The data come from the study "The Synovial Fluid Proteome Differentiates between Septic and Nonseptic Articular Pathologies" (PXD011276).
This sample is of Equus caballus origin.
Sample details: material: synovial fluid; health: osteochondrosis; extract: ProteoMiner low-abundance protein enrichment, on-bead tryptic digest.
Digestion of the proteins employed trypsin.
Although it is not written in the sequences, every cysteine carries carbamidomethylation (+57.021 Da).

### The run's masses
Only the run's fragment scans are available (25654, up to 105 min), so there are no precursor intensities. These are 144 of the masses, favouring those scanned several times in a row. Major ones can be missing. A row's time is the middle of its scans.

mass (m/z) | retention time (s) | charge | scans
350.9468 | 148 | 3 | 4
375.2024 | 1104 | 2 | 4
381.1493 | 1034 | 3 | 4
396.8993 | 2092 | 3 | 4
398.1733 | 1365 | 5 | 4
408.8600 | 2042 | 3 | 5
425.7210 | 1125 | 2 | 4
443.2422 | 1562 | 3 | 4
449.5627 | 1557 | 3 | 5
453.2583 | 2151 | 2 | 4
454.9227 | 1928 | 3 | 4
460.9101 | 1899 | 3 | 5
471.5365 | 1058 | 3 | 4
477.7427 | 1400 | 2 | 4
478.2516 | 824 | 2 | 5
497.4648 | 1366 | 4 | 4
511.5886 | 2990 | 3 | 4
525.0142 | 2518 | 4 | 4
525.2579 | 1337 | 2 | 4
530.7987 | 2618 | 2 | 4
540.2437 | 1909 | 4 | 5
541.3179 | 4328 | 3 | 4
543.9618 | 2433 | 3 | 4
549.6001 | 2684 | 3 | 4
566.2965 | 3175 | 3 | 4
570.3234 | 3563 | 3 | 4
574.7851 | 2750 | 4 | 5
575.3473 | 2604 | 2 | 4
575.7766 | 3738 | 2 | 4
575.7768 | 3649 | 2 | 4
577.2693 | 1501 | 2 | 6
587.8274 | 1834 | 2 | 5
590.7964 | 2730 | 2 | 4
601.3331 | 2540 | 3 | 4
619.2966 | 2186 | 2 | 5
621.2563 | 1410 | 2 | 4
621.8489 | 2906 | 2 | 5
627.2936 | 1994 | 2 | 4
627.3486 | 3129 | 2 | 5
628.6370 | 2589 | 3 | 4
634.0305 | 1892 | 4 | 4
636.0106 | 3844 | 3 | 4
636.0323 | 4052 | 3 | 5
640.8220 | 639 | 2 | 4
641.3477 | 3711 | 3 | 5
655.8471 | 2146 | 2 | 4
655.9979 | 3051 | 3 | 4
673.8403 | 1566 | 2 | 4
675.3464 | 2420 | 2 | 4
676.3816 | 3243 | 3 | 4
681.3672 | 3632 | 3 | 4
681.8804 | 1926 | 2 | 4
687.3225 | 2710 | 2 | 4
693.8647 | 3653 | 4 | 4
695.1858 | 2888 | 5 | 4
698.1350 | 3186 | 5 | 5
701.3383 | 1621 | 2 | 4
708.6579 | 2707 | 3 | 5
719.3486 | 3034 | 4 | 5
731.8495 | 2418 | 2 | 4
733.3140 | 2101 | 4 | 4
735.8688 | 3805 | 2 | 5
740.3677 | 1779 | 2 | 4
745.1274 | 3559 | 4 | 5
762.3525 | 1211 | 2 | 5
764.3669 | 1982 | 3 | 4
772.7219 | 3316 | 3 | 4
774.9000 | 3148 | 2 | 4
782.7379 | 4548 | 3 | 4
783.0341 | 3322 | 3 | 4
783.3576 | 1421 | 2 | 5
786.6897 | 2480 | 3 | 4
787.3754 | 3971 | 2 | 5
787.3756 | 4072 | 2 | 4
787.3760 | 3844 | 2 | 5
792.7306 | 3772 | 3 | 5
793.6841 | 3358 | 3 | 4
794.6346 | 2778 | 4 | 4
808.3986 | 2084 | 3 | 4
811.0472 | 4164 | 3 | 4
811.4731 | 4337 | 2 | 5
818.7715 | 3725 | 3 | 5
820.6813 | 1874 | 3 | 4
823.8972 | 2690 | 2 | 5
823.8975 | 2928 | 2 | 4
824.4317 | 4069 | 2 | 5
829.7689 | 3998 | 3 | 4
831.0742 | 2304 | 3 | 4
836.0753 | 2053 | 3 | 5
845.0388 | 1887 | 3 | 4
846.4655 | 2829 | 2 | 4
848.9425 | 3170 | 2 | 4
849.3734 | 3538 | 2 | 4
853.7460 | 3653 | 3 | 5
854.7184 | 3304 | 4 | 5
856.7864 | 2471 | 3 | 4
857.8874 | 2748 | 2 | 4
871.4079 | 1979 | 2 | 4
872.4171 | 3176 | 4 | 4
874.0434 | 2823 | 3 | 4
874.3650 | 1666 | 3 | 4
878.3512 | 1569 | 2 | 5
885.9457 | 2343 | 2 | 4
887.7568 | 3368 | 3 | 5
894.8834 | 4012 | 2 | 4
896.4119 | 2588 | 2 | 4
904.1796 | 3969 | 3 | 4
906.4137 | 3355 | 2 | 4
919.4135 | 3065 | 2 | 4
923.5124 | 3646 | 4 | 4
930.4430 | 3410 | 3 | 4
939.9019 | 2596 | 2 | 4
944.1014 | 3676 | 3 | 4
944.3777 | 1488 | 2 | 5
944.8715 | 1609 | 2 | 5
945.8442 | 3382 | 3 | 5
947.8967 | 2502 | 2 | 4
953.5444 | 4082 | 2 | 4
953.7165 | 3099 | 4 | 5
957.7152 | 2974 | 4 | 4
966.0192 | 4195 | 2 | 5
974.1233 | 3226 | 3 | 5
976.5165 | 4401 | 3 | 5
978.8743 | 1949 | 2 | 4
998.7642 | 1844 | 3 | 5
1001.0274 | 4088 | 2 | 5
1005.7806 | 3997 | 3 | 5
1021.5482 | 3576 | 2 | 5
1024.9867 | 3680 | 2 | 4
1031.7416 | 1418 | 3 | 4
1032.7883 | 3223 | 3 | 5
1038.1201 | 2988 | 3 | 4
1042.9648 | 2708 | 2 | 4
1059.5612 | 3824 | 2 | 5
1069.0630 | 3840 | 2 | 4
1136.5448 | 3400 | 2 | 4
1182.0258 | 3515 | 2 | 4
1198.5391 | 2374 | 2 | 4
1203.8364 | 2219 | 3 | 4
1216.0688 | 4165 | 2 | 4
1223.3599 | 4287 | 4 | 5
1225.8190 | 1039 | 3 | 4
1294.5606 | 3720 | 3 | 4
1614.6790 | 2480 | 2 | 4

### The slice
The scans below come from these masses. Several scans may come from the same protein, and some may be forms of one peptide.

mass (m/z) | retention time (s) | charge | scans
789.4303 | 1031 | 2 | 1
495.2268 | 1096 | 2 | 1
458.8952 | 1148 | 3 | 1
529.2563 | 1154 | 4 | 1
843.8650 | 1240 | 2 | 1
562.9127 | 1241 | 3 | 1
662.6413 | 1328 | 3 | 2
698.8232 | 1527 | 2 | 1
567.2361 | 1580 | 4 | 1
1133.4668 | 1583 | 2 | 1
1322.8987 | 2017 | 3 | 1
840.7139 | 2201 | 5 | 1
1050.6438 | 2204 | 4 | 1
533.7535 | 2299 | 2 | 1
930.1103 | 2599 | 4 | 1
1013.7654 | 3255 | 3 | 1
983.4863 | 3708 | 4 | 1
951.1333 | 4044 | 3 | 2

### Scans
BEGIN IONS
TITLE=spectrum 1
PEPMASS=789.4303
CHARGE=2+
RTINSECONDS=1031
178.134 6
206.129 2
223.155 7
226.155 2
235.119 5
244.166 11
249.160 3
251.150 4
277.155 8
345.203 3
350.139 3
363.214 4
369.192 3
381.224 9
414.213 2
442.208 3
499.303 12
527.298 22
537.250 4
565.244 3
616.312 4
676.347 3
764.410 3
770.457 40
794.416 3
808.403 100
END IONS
Peak identities: no ion series assigned
Putative IDs: not identified

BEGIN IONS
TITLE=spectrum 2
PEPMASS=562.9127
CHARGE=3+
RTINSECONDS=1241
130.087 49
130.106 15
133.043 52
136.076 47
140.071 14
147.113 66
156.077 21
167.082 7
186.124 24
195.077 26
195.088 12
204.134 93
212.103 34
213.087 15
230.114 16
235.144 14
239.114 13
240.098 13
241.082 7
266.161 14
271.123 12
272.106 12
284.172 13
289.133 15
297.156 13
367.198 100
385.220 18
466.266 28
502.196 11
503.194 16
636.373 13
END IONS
Peak identities: 147.113 = y1+; 204.134 = y2+; 367.198 = y3+; 466.266 = y4+; 636.373 = y6+; 289.133 = b2+; 130.087 = y1-NH3+; 186.124 = y2-H2O+; 271.123 = b2-H2O+; 272.106 = b2-NH3+; 133.043 = a1+; 136.076 = imm Y
Putative IDs:
- CKCDNSDGNGLVYGK 0.90
Protein: Integrin beta-like protein 1 (ITGBL1, A0A9L0SZM1)

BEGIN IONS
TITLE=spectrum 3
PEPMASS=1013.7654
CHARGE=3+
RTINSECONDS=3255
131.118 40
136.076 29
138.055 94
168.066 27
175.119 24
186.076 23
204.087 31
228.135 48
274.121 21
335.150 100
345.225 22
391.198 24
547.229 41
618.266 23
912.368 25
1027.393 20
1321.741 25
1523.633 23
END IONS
Peak identities: 175.119 = y1+; 335.150 = y2+; 547.229 = y4+; 618.266 = y5+; 912.368 = y7+; 1027.393 = y8+; 274.121 = b2+; 136.076 = imm Y
Putative IDs:
- LCADEECSHPISMAVALQDYMAPDCR 0.90
Protein: Melanoma inhibitory activity protein (A9XTR2)

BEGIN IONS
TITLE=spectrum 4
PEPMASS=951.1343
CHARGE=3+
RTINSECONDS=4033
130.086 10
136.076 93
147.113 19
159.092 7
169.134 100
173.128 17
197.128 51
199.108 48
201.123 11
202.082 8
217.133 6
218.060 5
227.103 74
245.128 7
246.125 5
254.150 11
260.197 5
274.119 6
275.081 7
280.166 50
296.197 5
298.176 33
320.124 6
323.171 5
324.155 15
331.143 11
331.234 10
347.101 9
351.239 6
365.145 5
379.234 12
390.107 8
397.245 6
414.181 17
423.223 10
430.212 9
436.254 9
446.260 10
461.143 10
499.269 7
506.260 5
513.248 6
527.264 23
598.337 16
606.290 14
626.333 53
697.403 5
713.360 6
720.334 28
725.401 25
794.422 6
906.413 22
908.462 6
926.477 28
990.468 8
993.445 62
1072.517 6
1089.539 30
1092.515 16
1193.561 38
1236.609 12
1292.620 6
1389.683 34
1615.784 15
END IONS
Peak identities: 147.113 = y1+; 260.197 = y2+; 331.234 = y3+; 446.260 = y4+; 606.290 = y5+; 720.334 = y6+; 906.413 = y7+; 993.445 = y8+; 1092.515 = y9+; 1193.561 = y10+; 1292.620 = y11+; 1389.683 = y12+; 1615.784 = y14+; 197.128 = b2+; 296.197 = b3+; 513.248 = b5+; 626.333 = b6+; 725.401 = b7+; 926.477 = b9+; 1089.539 = b10+; 1236.609 = b11+; 130.086 = y1-NH3+; 794.422 = b8-H2O+; 908.462 = b9-H2O+; 1072.517 = b10-NH3+; 169.134 = a2+; 598.337 = a6+; 697.403 = a7+; 173.128 = int VT-CO; 199.108 = int PE-CO; 201.123 = int VT; 202.082 = int SN; 217.133 = int FP-CO; 218.060 = int GC; 227.103 = int PE; 245.128 = int FP; 246.125 = int SW-CO; 254.150 = int PVG; 274.119 = int SW; 275.081 = int NC; 280.166 = int PVT-H2O; 298.176 = int PVT; 324.155 = int PEP; 331.143 = int GCL; 347.101 = int CDA; 365.145 = int SNY; 390.107 = int NCD; 397.245 = int PVTV; 414.181 = int PVGC; 423.223 = int PEPV; 430.212 = int VGCL; 461.143 = int NCDA; 527.264 = int PVGCL; 136.076 = imm Y; 159.092 = imm W
Putative IDs:
- VPVGCLVSNYFPEPVTVSWNCDALK 0.99
Protein: Immunoglobulin heavy constant mu (IGHM, H9GZQ9)

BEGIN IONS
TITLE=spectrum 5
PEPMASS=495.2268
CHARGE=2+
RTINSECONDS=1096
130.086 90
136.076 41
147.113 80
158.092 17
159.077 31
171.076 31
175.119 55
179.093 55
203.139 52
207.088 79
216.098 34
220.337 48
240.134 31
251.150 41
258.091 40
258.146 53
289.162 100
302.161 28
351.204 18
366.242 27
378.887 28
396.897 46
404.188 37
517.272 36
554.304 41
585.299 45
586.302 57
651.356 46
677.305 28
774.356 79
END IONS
Peak identities: 175.119 = y1+; 289.162 = y3+; 404.188 = y4+; 517.272 = y5+; 677.305 = y6+; 774.356 = y7+; 216.098 = b2+; 158.092 = y1-NH3+
Putative IDs:
- TNPCLN(+0.98)GGR 0.99
Protein: Coagulation factor XII (F12, F7DGR1)

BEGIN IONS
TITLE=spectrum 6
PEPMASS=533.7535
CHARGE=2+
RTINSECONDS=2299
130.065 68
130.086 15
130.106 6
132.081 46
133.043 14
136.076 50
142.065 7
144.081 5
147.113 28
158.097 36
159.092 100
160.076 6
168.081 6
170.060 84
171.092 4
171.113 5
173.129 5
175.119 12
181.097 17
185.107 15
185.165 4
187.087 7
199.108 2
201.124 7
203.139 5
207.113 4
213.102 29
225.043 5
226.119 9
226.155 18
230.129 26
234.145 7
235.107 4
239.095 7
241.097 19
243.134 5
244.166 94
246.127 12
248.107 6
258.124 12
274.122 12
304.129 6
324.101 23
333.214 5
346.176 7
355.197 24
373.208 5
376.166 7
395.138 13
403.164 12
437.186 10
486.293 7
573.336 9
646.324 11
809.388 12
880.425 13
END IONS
Peak identities: 147.113 = y1+; 244.166 = y2+; 373.208 = y3+; 486.293 = y4+; 646.324 = y5+; 809.388 = y6+; 880.425 = y7+; 258.124 = b2+; 130.086 = y1-NH3+; 226.155 = y2-H2O+; 355.197 = y3-H2O+; 230.129 = a2+; 207.113 = int AY-CO; 235.107 = int AY; 243.134 = int LE; 246.127 = int CL-CO; 274.122 = int CL; 324.101 = int YC; 395.138 = int AYC; 403.164 = int CLE; 437.186 = int YCL; 133.043 = imm C(cam); 136.076 = imm Y; 159.092 = imm W
Putative IDs:
- WAYCLEPK 0.99
Protein: Coagulation factor XII (F12, F7DGR1)

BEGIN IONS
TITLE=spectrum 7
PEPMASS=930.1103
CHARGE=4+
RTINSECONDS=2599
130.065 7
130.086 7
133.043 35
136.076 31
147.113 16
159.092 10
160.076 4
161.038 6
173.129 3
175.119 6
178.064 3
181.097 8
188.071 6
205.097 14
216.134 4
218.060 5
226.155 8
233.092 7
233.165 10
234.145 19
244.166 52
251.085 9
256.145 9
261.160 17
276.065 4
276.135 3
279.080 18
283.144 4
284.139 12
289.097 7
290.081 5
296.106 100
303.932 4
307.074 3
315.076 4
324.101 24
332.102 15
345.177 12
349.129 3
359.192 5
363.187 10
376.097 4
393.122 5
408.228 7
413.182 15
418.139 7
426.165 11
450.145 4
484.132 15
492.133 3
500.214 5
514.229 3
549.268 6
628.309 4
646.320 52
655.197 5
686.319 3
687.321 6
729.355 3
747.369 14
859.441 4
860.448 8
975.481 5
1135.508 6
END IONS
Peak identities: 147.113 = y1+; 234.145 = y2+; 363.187 = y3+; 549.268 = y4+; 646.320 = y5+; 747.369 = y6+; 860.448 = y7+; 975.481 = y8+; 1135.508 = y9+; 324.101 = b2+; 484.132 = b3+; 655.197 = b5+; 130.086 = y1-NH3+; 216.134 = y2-H2O+; 345.177 = y3-H2O+; 628.309 = y5-H2O+; 729.355 = y6-H2O+; 133.043 = a1+; 296.106 = a2+; 218.060 = int CG; 256.145 = int PW-CO; 276.065 = int CD; 276.135 = int FQ; 284.139 = int PW; 289.097 = int QC; 290.081 = int CE; 332.102 = int CGN; 413.182 = int PWE; 418.139 = int CEAG; 492.133 = int CGNC; 500.214 = int PWES; 514.229 = int TPWE; 136.076 = imm Y; 159.092 = imm W
Putative IDs:
- CYCGNCYCEAGWHGDKCEFQCDITPWESK 0.90
Protein: Integrin beta-like protein 1 (ITGBL1, A0A9L0SZM1)

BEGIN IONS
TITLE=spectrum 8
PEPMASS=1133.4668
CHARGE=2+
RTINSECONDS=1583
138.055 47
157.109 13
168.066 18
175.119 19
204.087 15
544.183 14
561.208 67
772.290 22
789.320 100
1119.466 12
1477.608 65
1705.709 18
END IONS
Peak identities: 175.119 = y1+; 1477.608 = y14+; 1705.709 = y16+; 561.208 = b4+; 789.320 = b6+; 157.109 = y1-H2O+; 544.183 = b4-NH3+; 772.290 = b6-NH3+
Putative IDs:
- RCEDLDGVICGGHGTCSCGR 0.60
Protein: Integrin beta-like protein 1 (ITGBL1, A0A9L0SZM1), if the peptide is right

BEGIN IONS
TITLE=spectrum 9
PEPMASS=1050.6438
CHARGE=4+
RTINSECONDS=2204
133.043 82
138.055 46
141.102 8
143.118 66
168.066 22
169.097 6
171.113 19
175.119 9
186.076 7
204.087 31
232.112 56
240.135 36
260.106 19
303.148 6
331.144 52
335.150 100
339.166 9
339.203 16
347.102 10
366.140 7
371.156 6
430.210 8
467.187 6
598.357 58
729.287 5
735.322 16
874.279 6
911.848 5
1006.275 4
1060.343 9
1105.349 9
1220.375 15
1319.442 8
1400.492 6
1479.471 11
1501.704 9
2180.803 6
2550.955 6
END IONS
Peak identities: 175.119 = y1+; 335.150 = y2+; 735.322 = y5+; 1400.492 = y10+; 911.848 = y14++; 2180.803 = y17+; 2550.955 = y21+; 171.113 = b2+; 331.144 = b3+; 430.210 = b4+; 143.118 = a2+; 303.148 = a3+; 347.102 = int CGE; 371.156 = int DPTG; 467.187 = int HDVD; 133.043 = imm C(cam)
Putative IDs:
- GICVCGECSCHDVDPTGDWGDIHGDTCECDERDCR 0.90
Protein: Integrin beta-like protein 1 (ITGBL1, A0A9L0SZM1)

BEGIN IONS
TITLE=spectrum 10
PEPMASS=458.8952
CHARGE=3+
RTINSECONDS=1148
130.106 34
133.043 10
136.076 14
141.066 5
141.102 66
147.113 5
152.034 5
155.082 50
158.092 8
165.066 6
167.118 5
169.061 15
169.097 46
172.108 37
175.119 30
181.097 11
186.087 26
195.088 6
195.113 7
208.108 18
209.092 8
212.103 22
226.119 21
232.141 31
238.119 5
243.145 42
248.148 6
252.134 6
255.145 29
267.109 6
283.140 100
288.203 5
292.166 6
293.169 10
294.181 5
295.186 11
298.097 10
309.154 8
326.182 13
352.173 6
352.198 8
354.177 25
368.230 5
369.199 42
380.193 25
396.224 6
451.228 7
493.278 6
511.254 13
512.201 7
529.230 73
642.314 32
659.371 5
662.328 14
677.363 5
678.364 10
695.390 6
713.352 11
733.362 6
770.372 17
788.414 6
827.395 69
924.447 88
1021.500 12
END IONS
Peak identities: 175.119 = y1+; 232.141 = y2+; 369.199 = y3+; 529.230 = y4+; 642.314 = y5+; 713.352 = y6+; 770.372 = y7+; 827.395 = y8+; 924.447 = y9+; 1021.500 = y10+; 511.254 = y10++; 169.097 = b2+; 226.119 = b3+; 354.177 = b4+; 451.228 = b5+; 662.328 = b8+; 733.362 = b9+; 158.092 = y1-NH3+; 352.173 = y3-NH3+; 512.201 = y4-NH3+; 208.108 = b3-H2O+; 141.102 = a2+; 326.182 = a4+; 155.082 = int PG; 167.118 = int PP-CO; 186.087 = int GQ; 195.088 = int HG; 195.113 = int PP; 212.103 = int PGG; 252.134 = int PPG; 283.140 = int PGQ; 298.097 = int CH; 309.154 = int PPGG; 380.193 = int PGQP; 396.224 = int PGGAL; 493.278 = int PPGGAL; 133.043 = imm C(cam)
Putative IDs:
- APGQPPGGALCHGR 0.99
Protein: Integrin beta-like protein 1 (ITGBL1, A0A9L0SZM1)

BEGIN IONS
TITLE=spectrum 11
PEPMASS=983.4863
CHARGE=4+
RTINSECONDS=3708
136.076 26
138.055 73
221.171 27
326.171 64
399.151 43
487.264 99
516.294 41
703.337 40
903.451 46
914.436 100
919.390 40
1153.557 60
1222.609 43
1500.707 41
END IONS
Peak identities: 487.264 = y4+; 703.337 = y6+; 903.451 = y8+; 1222.609 = y11+; 516.294 = b5+; 914.436 = b9+; 1153.557 = b12+; 1500.707 = b15-H2O+; 326.171 = int PLD; 399.151 = int PADD; 136.076 = imm Y
Putative IDs:
- HPPLAPADDPAAFSMLAPLDPLGHNYGVYTVTDQSPR 0.60
Protein: Cartilage intermediate layer protein 2 (CILP2, F7CCP9), if the peptide is right

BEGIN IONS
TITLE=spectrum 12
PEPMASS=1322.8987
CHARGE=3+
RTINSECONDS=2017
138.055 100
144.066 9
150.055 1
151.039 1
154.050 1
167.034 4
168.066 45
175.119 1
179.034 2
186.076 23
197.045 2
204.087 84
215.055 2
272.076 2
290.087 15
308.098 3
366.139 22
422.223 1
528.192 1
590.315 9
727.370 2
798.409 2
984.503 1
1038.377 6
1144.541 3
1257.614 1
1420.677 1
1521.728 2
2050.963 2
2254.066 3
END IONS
Peak identities: 422.223 = y4+; 590.315 = y6+; 727.370 = y7+; 798.409 = y8+; 984.503 = y10+; 1144.541 = y11+; 1257.614 = y12+; 1420.677 = y13+; 1521.728 = y14+; 138.055 = HexNAc fragment; 144.066 = HexNAc fragment; 168.066 = HexNAc-2H2O; 186.076 = HexNAc-H2O; 204.087 = HexNAc; 366.139 = HexHexNAc; 528.192 = Hex2HexNAc; 2050.963 = Y0+; 2254.066 = Y1+
Putative IDs:
- SSLNQTYICSVAHPASSTK carrying about 1915 Da of N-glycan of unsettled composition, taking the precursor as the M+1 isotope peak 0.90
Protein: Immunoglobulin heavy constant mu (IGHM, H9GZQ9)

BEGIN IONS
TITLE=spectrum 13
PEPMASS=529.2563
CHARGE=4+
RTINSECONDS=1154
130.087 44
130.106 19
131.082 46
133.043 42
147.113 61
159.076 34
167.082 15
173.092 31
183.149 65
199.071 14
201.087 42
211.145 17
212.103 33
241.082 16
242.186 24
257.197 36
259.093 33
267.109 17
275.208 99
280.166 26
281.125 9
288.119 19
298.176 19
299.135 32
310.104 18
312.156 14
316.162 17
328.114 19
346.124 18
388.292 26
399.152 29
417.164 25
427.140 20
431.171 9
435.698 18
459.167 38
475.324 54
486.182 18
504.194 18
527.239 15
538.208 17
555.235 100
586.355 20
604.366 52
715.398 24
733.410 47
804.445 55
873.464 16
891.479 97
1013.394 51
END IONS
Peak identities: 147.113 = y1+; 275.208 = y2+; 388.292 = y3+; 475.324 = y4+; 604.366 = y5+; 733.410 = y6+; 804.445 = y7+; 891.479 = y8+; 555.235 = b4+; 1013.394 = b8+; 130.087 = y1-NH3+; 257.197 = y2-H2O+; 586.355 = y5-H2O+; 715.398 = y6-H2O+; 873.464 = y8-H2O+; 538.208 = b4-NH3+; 527.239 = a4+; 131.082 = int SA-CO; 159.076 = int SA; 173.092 = int AE-CO; 183.149 = int PL-CO; 201.087 = int AE; 211.145 = int PL; 212.103 = int PN; 241.082 = int EE-H2O; 242.186 = int IK; 259.093 = int EE; 267.109 = int EH; 280.166 = int PLS-H2O; 281.125 = int PNS-H2O; 288.119 = int SAE; 298.176 = int PLS; 299.135 = int PNS; 328.114 = int EES-H2O; 346.124 = int EES; 417.164 = int SAEE; 427.140 = int CEH; 459.167 = int PNSC; 133.043 = imm C(cam)
Putative IDs:
- KCEHPNSCPLSAEESIKK 0.99
Protein: Integrin beta-like protein 1 (ITGBL1, A0A9L0SZM1)

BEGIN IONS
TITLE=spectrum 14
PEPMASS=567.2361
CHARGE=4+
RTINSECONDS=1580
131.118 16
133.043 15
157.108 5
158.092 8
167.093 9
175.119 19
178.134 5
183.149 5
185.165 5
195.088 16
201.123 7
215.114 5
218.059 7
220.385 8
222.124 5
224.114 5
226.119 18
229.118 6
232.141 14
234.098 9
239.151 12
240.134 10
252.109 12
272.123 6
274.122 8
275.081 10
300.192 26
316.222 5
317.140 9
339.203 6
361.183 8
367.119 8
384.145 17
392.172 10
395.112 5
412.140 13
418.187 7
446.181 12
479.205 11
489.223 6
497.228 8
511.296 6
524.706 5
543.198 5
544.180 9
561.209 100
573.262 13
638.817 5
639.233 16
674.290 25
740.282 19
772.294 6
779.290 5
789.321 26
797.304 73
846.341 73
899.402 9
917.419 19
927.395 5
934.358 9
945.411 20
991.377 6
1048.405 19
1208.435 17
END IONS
Peak identities: 175.119 = y1+; 232.141 = y2+; 392.172 = y3+; 479.205 = y4+; 639.233 = y5+; 740.282 = y6+; 797.304 = y7+; 934.358 = y8+; 991.377 = y9+; 1048.405 = y10+; 524.706 = y10++; 1208.435 = y11+; 317.140 = b2+; 446.181 = b3+; 561.209 = b4+; 674.290 = b5+; 789.321 = b6+; 846.341 = b7+; 945.411 = b8+; 157.108 = y1-H2O+; 158.092 = y1-NH3+; 215.114 = y2-NH3+; 779.290 = y7-H2O+; 543.198 = b4-H2O+; 544.180 = b4-NH3+; 772.294 = b6-NH3+; 927.395 = b8-H2O+; 418.187 = a3+; 917.419 = a8+; 167.093 = int GH-CO; 195.088 = int GH; 201.123 = int DL-CO; 218.059 = int CG; 229.118 = int DL; 252.109 = int GGH; 272.123 = int DGV; 274.122 = int IC; 275.081 = int CGG; 412.140 = int CGGH; 133.043 = imm C(cam)
Putative IDs:
- RCEDLDGVICGGHGTCSCGR 0.99
Protein: Integrin beta-like protein 1 (ITGBL1, A0A9L0SZM1)

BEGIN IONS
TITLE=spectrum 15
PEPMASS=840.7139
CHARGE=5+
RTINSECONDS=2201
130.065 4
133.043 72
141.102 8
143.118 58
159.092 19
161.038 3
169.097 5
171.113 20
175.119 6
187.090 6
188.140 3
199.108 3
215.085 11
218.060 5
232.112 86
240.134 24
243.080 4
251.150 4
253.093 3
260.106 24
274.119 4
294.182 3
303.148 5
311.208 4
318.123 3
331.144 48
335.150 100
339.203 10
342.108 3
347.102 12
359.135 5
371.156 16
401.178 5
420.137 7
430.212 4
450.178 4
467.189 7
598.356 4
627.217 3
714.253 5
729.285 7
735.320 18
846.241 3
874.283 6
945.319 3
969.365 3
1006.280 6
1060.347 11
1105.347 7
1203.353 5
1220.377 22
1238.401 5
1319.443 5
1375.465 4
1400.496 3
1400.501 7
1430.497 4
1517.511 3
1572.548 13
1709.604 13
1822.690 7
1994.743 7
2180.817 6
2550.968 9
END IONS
Same neutral mass as scan 9, at another charge and at about the same time. The peaks in common include that scan's b3+, b4+, y1+, y2+, y5+, y10+, y17+ and y21+.
Peak identities: 175.119 = y1+; 335.150 = y2+; 450.178 = y3+; 735.320 = y5+; 1400.501 = y10+; 1572.548 = y12+; 1709.604 = y13+; 1822.690 = y14+; 969.365 = y15++; 1994.743 = y16+; 2180.817 = y17+; 2550.968 = y21+; 171.113 = b2+; 331.144 = b3+; 430.212 = b4+; 318.123 = y2-NH3+; 143.118 = a2+; 303.148 = a3+; 199.108 = int PT; 218.060 = int CG; 232.112 = int CV-CO; 251.150 = int IH; 253.093 = int HD; 260.106 = int CV; 347.102 = int CGE; 359.135 = int GDW; 371.156 = int DPTG; 401.178 = int DER; 420.137 = int CVC; 467.189 = int HDVD; 133.043 = imm C(cam); 159.092 = imm W
Putative IDs:
- GICVCGECSCHDVDPTGDWGDIHGDTCECDERDCR 0.90
Protein: Integrin beta-like protein 1 (ITGBL1, A0A9L0SZM1)

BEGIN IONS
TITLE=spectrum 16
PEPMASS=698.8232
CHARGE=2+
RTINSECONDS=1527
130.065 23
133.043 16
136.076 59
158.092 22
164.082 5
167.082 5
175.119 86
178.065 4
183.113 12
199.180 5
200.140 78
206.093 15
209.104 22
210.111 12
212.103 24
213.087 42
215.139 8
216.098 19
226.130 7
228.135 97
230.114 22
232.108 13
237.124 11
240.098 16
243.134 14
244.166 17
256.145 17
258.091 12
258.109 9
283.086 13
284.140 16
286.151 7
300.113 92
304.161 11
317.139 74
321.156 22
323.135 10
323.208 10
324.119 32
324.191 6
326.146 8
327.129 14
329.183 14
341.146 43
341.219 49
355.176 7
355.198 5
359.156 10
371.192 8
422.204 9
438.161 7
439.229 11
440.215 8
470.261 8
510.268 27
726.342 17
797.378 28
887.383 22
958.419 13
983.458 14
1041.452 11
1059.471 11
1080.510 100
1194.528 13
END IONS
Peak identities: 175.119 = y1+; 439.229 = y3+; 510.268 = y4+; 726.342 = y6+; 797.378 = y7+; 983.458 = y8+; 1080.510 = y9+; 317.139 = b2+; 887.383 = b7+; 958.419 = b8+; 1059.471 = b9+; 158.092 = y1-NH3+; 321.156 = y2-NH3+; 422.204 = y3-NH3+; 300.113 = b2-NH3+; 1041.452 = b9-H2O+; 133.043 = a1+; 256.145 = int PW-CO; 284.140 = int PW; 355.176 = int PWA; 359.156 = int ASEA; 136.076 = imm Y
Putative IDs:
- CRPWASEATYR 0.99
Protein: Coagulation factor XII (F12, F7DGR1)

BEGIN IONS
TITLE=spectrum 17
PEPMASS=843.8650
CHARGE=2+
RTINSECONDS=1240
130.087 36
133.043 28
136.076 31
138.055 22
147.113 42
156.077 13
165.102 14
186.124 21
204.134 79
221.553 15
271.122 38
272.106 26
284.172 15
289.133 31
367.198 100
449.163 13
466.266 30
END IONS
The same neutral mass as scan 2, at another charge and at about the same time. The peaks in common include that scan's b2+, y1+, y2+, y3+ and y4+.
Peak identities: 147.113 = y1+; 204.134 = y2+; 367.198 = y3+; 466.266 = y4+; 289.133 = b2+; 449.163 = b3+; 130.087 = y1-NH3+; 186.124 = y2-H2O+; 271.122 = b2-H2O+; 272.106 = b2-NH3+; 133.043 = a1+; 136.076 = imm Y
Putative IDs:
- CKCDNSDGNGLVYGK 0.90
Protein: Integrin beta-like protein 1 (ITGBL1, A0A9L0SZM1)

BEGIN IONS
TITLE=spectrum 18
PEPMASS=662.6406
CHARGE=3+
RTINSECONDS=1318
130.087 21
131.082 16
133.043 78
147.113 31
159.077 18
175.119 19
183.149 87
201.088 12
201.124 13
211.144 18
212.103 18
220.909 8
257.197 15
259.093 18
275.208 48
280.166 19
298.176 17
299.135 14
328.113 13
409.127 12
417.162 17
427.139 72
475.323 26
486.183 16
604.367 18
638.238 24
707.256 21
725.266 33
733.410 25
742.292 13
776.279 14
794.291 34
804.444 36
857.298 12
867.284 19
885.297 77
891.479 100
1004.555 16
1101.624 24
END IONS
Compared with scan 13, the neutral mass is about 128.10 Da lighter. Shared peaks include scan 13's y1+, y2+, y4+, y5+, y6+, y7+ and y8+. Moved by the same mass: scan 13's b4+ to 427.139 (b3+ here), b8+ to 885.297 (b7+ here).
Peak identities: 147.113 = y1+; 275.208 = y2+; 475.323 = y4+; 604.367 = y5+; 733.410 = y6+; 804.444 = y7+; 891.479 = y8+; 1004.555 = y9+; 1101.624 = y10+; 427.139 = b3+; 638.238 = b5+; 725.266 = b6+; 885.297 = b7+; 130.087 = y1-NH3+; 257.197 = y2-H2O+; 409.127 = b3-H2O+; 707.256 = b6-H2O+; 867.284 = b7-H2O+; 133.043 = a1+; 857.298 = a7+; 131.082 = int SA-CO; 159.077 = int SA; 183.149 = int PL-CO; 201.088 = int AE; 201.124 = int LS; 211.144 = int PL; 212.103 = int PN; 259.093 = int EE; 280.166 = int PLS-H2O; 298.176 = int PLS; 299.135 = int PNS; 417.162 = int SAEE
Putative IDs:
- CEHPNSCPLSAEESIKK 0.99
Protein: Integrin beta-like protein 1 (ITGBL1, A0A9L0SZM1)

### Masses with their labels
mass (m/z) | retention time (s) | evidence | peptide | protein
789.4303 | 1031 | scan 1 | no label | -
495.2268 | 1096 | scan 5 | TNPCLN(+0.98)GGR | F12
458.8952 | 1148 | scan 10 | APGQPPGGALCHGR | ITGBL1
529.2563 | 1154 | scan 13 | KCEHPNSCPLSAEESIKK | ITGBL1
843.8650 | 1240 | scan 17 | CKCDNSDGNGLVYGK | ITGBL1
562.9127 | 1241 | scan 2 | CKCDNSDGNGLVYGK | ITGBL1
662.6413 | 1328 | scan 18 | CEHPNSCPLSAEESIKK | ITGBL1
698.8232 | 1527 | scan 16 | CRPWASEATYR | F12
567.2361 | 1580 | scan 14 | RCEDLDGVICGGHGTCSCGR | ITGBL1
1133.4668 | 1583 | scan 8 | RCEDLDGVICGGHGTCSCGR (uncertain) | ITGBL1, if the peptide is right
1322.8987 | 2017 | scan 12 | SSLNQTYICSVAHPASSTK carrying about 1915 Da of N-glycan of unsettled composition, taking the precursor as the M+1 isotope peak | IGHM
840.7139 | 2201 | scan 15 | GICVCGECSCHDVDPTGDWGDIHGDTCECDERDCR | ITGBL1
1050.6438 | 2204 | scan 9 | GICVCGECSCHDVDPTGDWGDIHGDTCECDERDCR | ITGBL1
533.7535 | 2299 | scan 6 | WAYCLEPK | F12
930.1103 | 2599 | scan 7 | CYCGNCYCEAGWHGDKCEFQCDITPWESK | ITGBL1
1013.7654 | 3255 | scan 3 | LCADEECSHPISMAVALQDYMAPDCR | Melanoma inhibitory activity protein (A9XTR2)
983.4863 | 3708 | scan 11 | HPPLAPADDPAAFSMLAPLDPLGHNYGVYTVTDQSPR (uncertain) | CILP2, if the peptide is right
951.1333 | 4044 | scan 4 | VPVGCLVSNYFPEPVTVSWNCDALK | IGHM

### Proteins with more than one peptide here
- Scans 2, 7, 9, 10, 13, 14, 15, 17 and 18: 7 peptides of Integrin beta-like protein 1 (ITGBL1, A0A9L0SZM1). These scans cover residues 53-66, 162-176, 200-228, 243-277, 309-326 and 367-386 of its 494 residues. Scan 8 may belong here too.
- Scans 4 and 12: 2 peptides of Immunoglobulin heavy constant mu (IGHM, H9GZQ9). These scans cover residues 152-176 and 203-221 of its 525 residues.
- Scans 5, 6 and 16: 3 peptides of Coagulation factor XII (F12, F7DGR1). These scans cover residues 85-92, 180-188 and 238-248 of its 615 residues.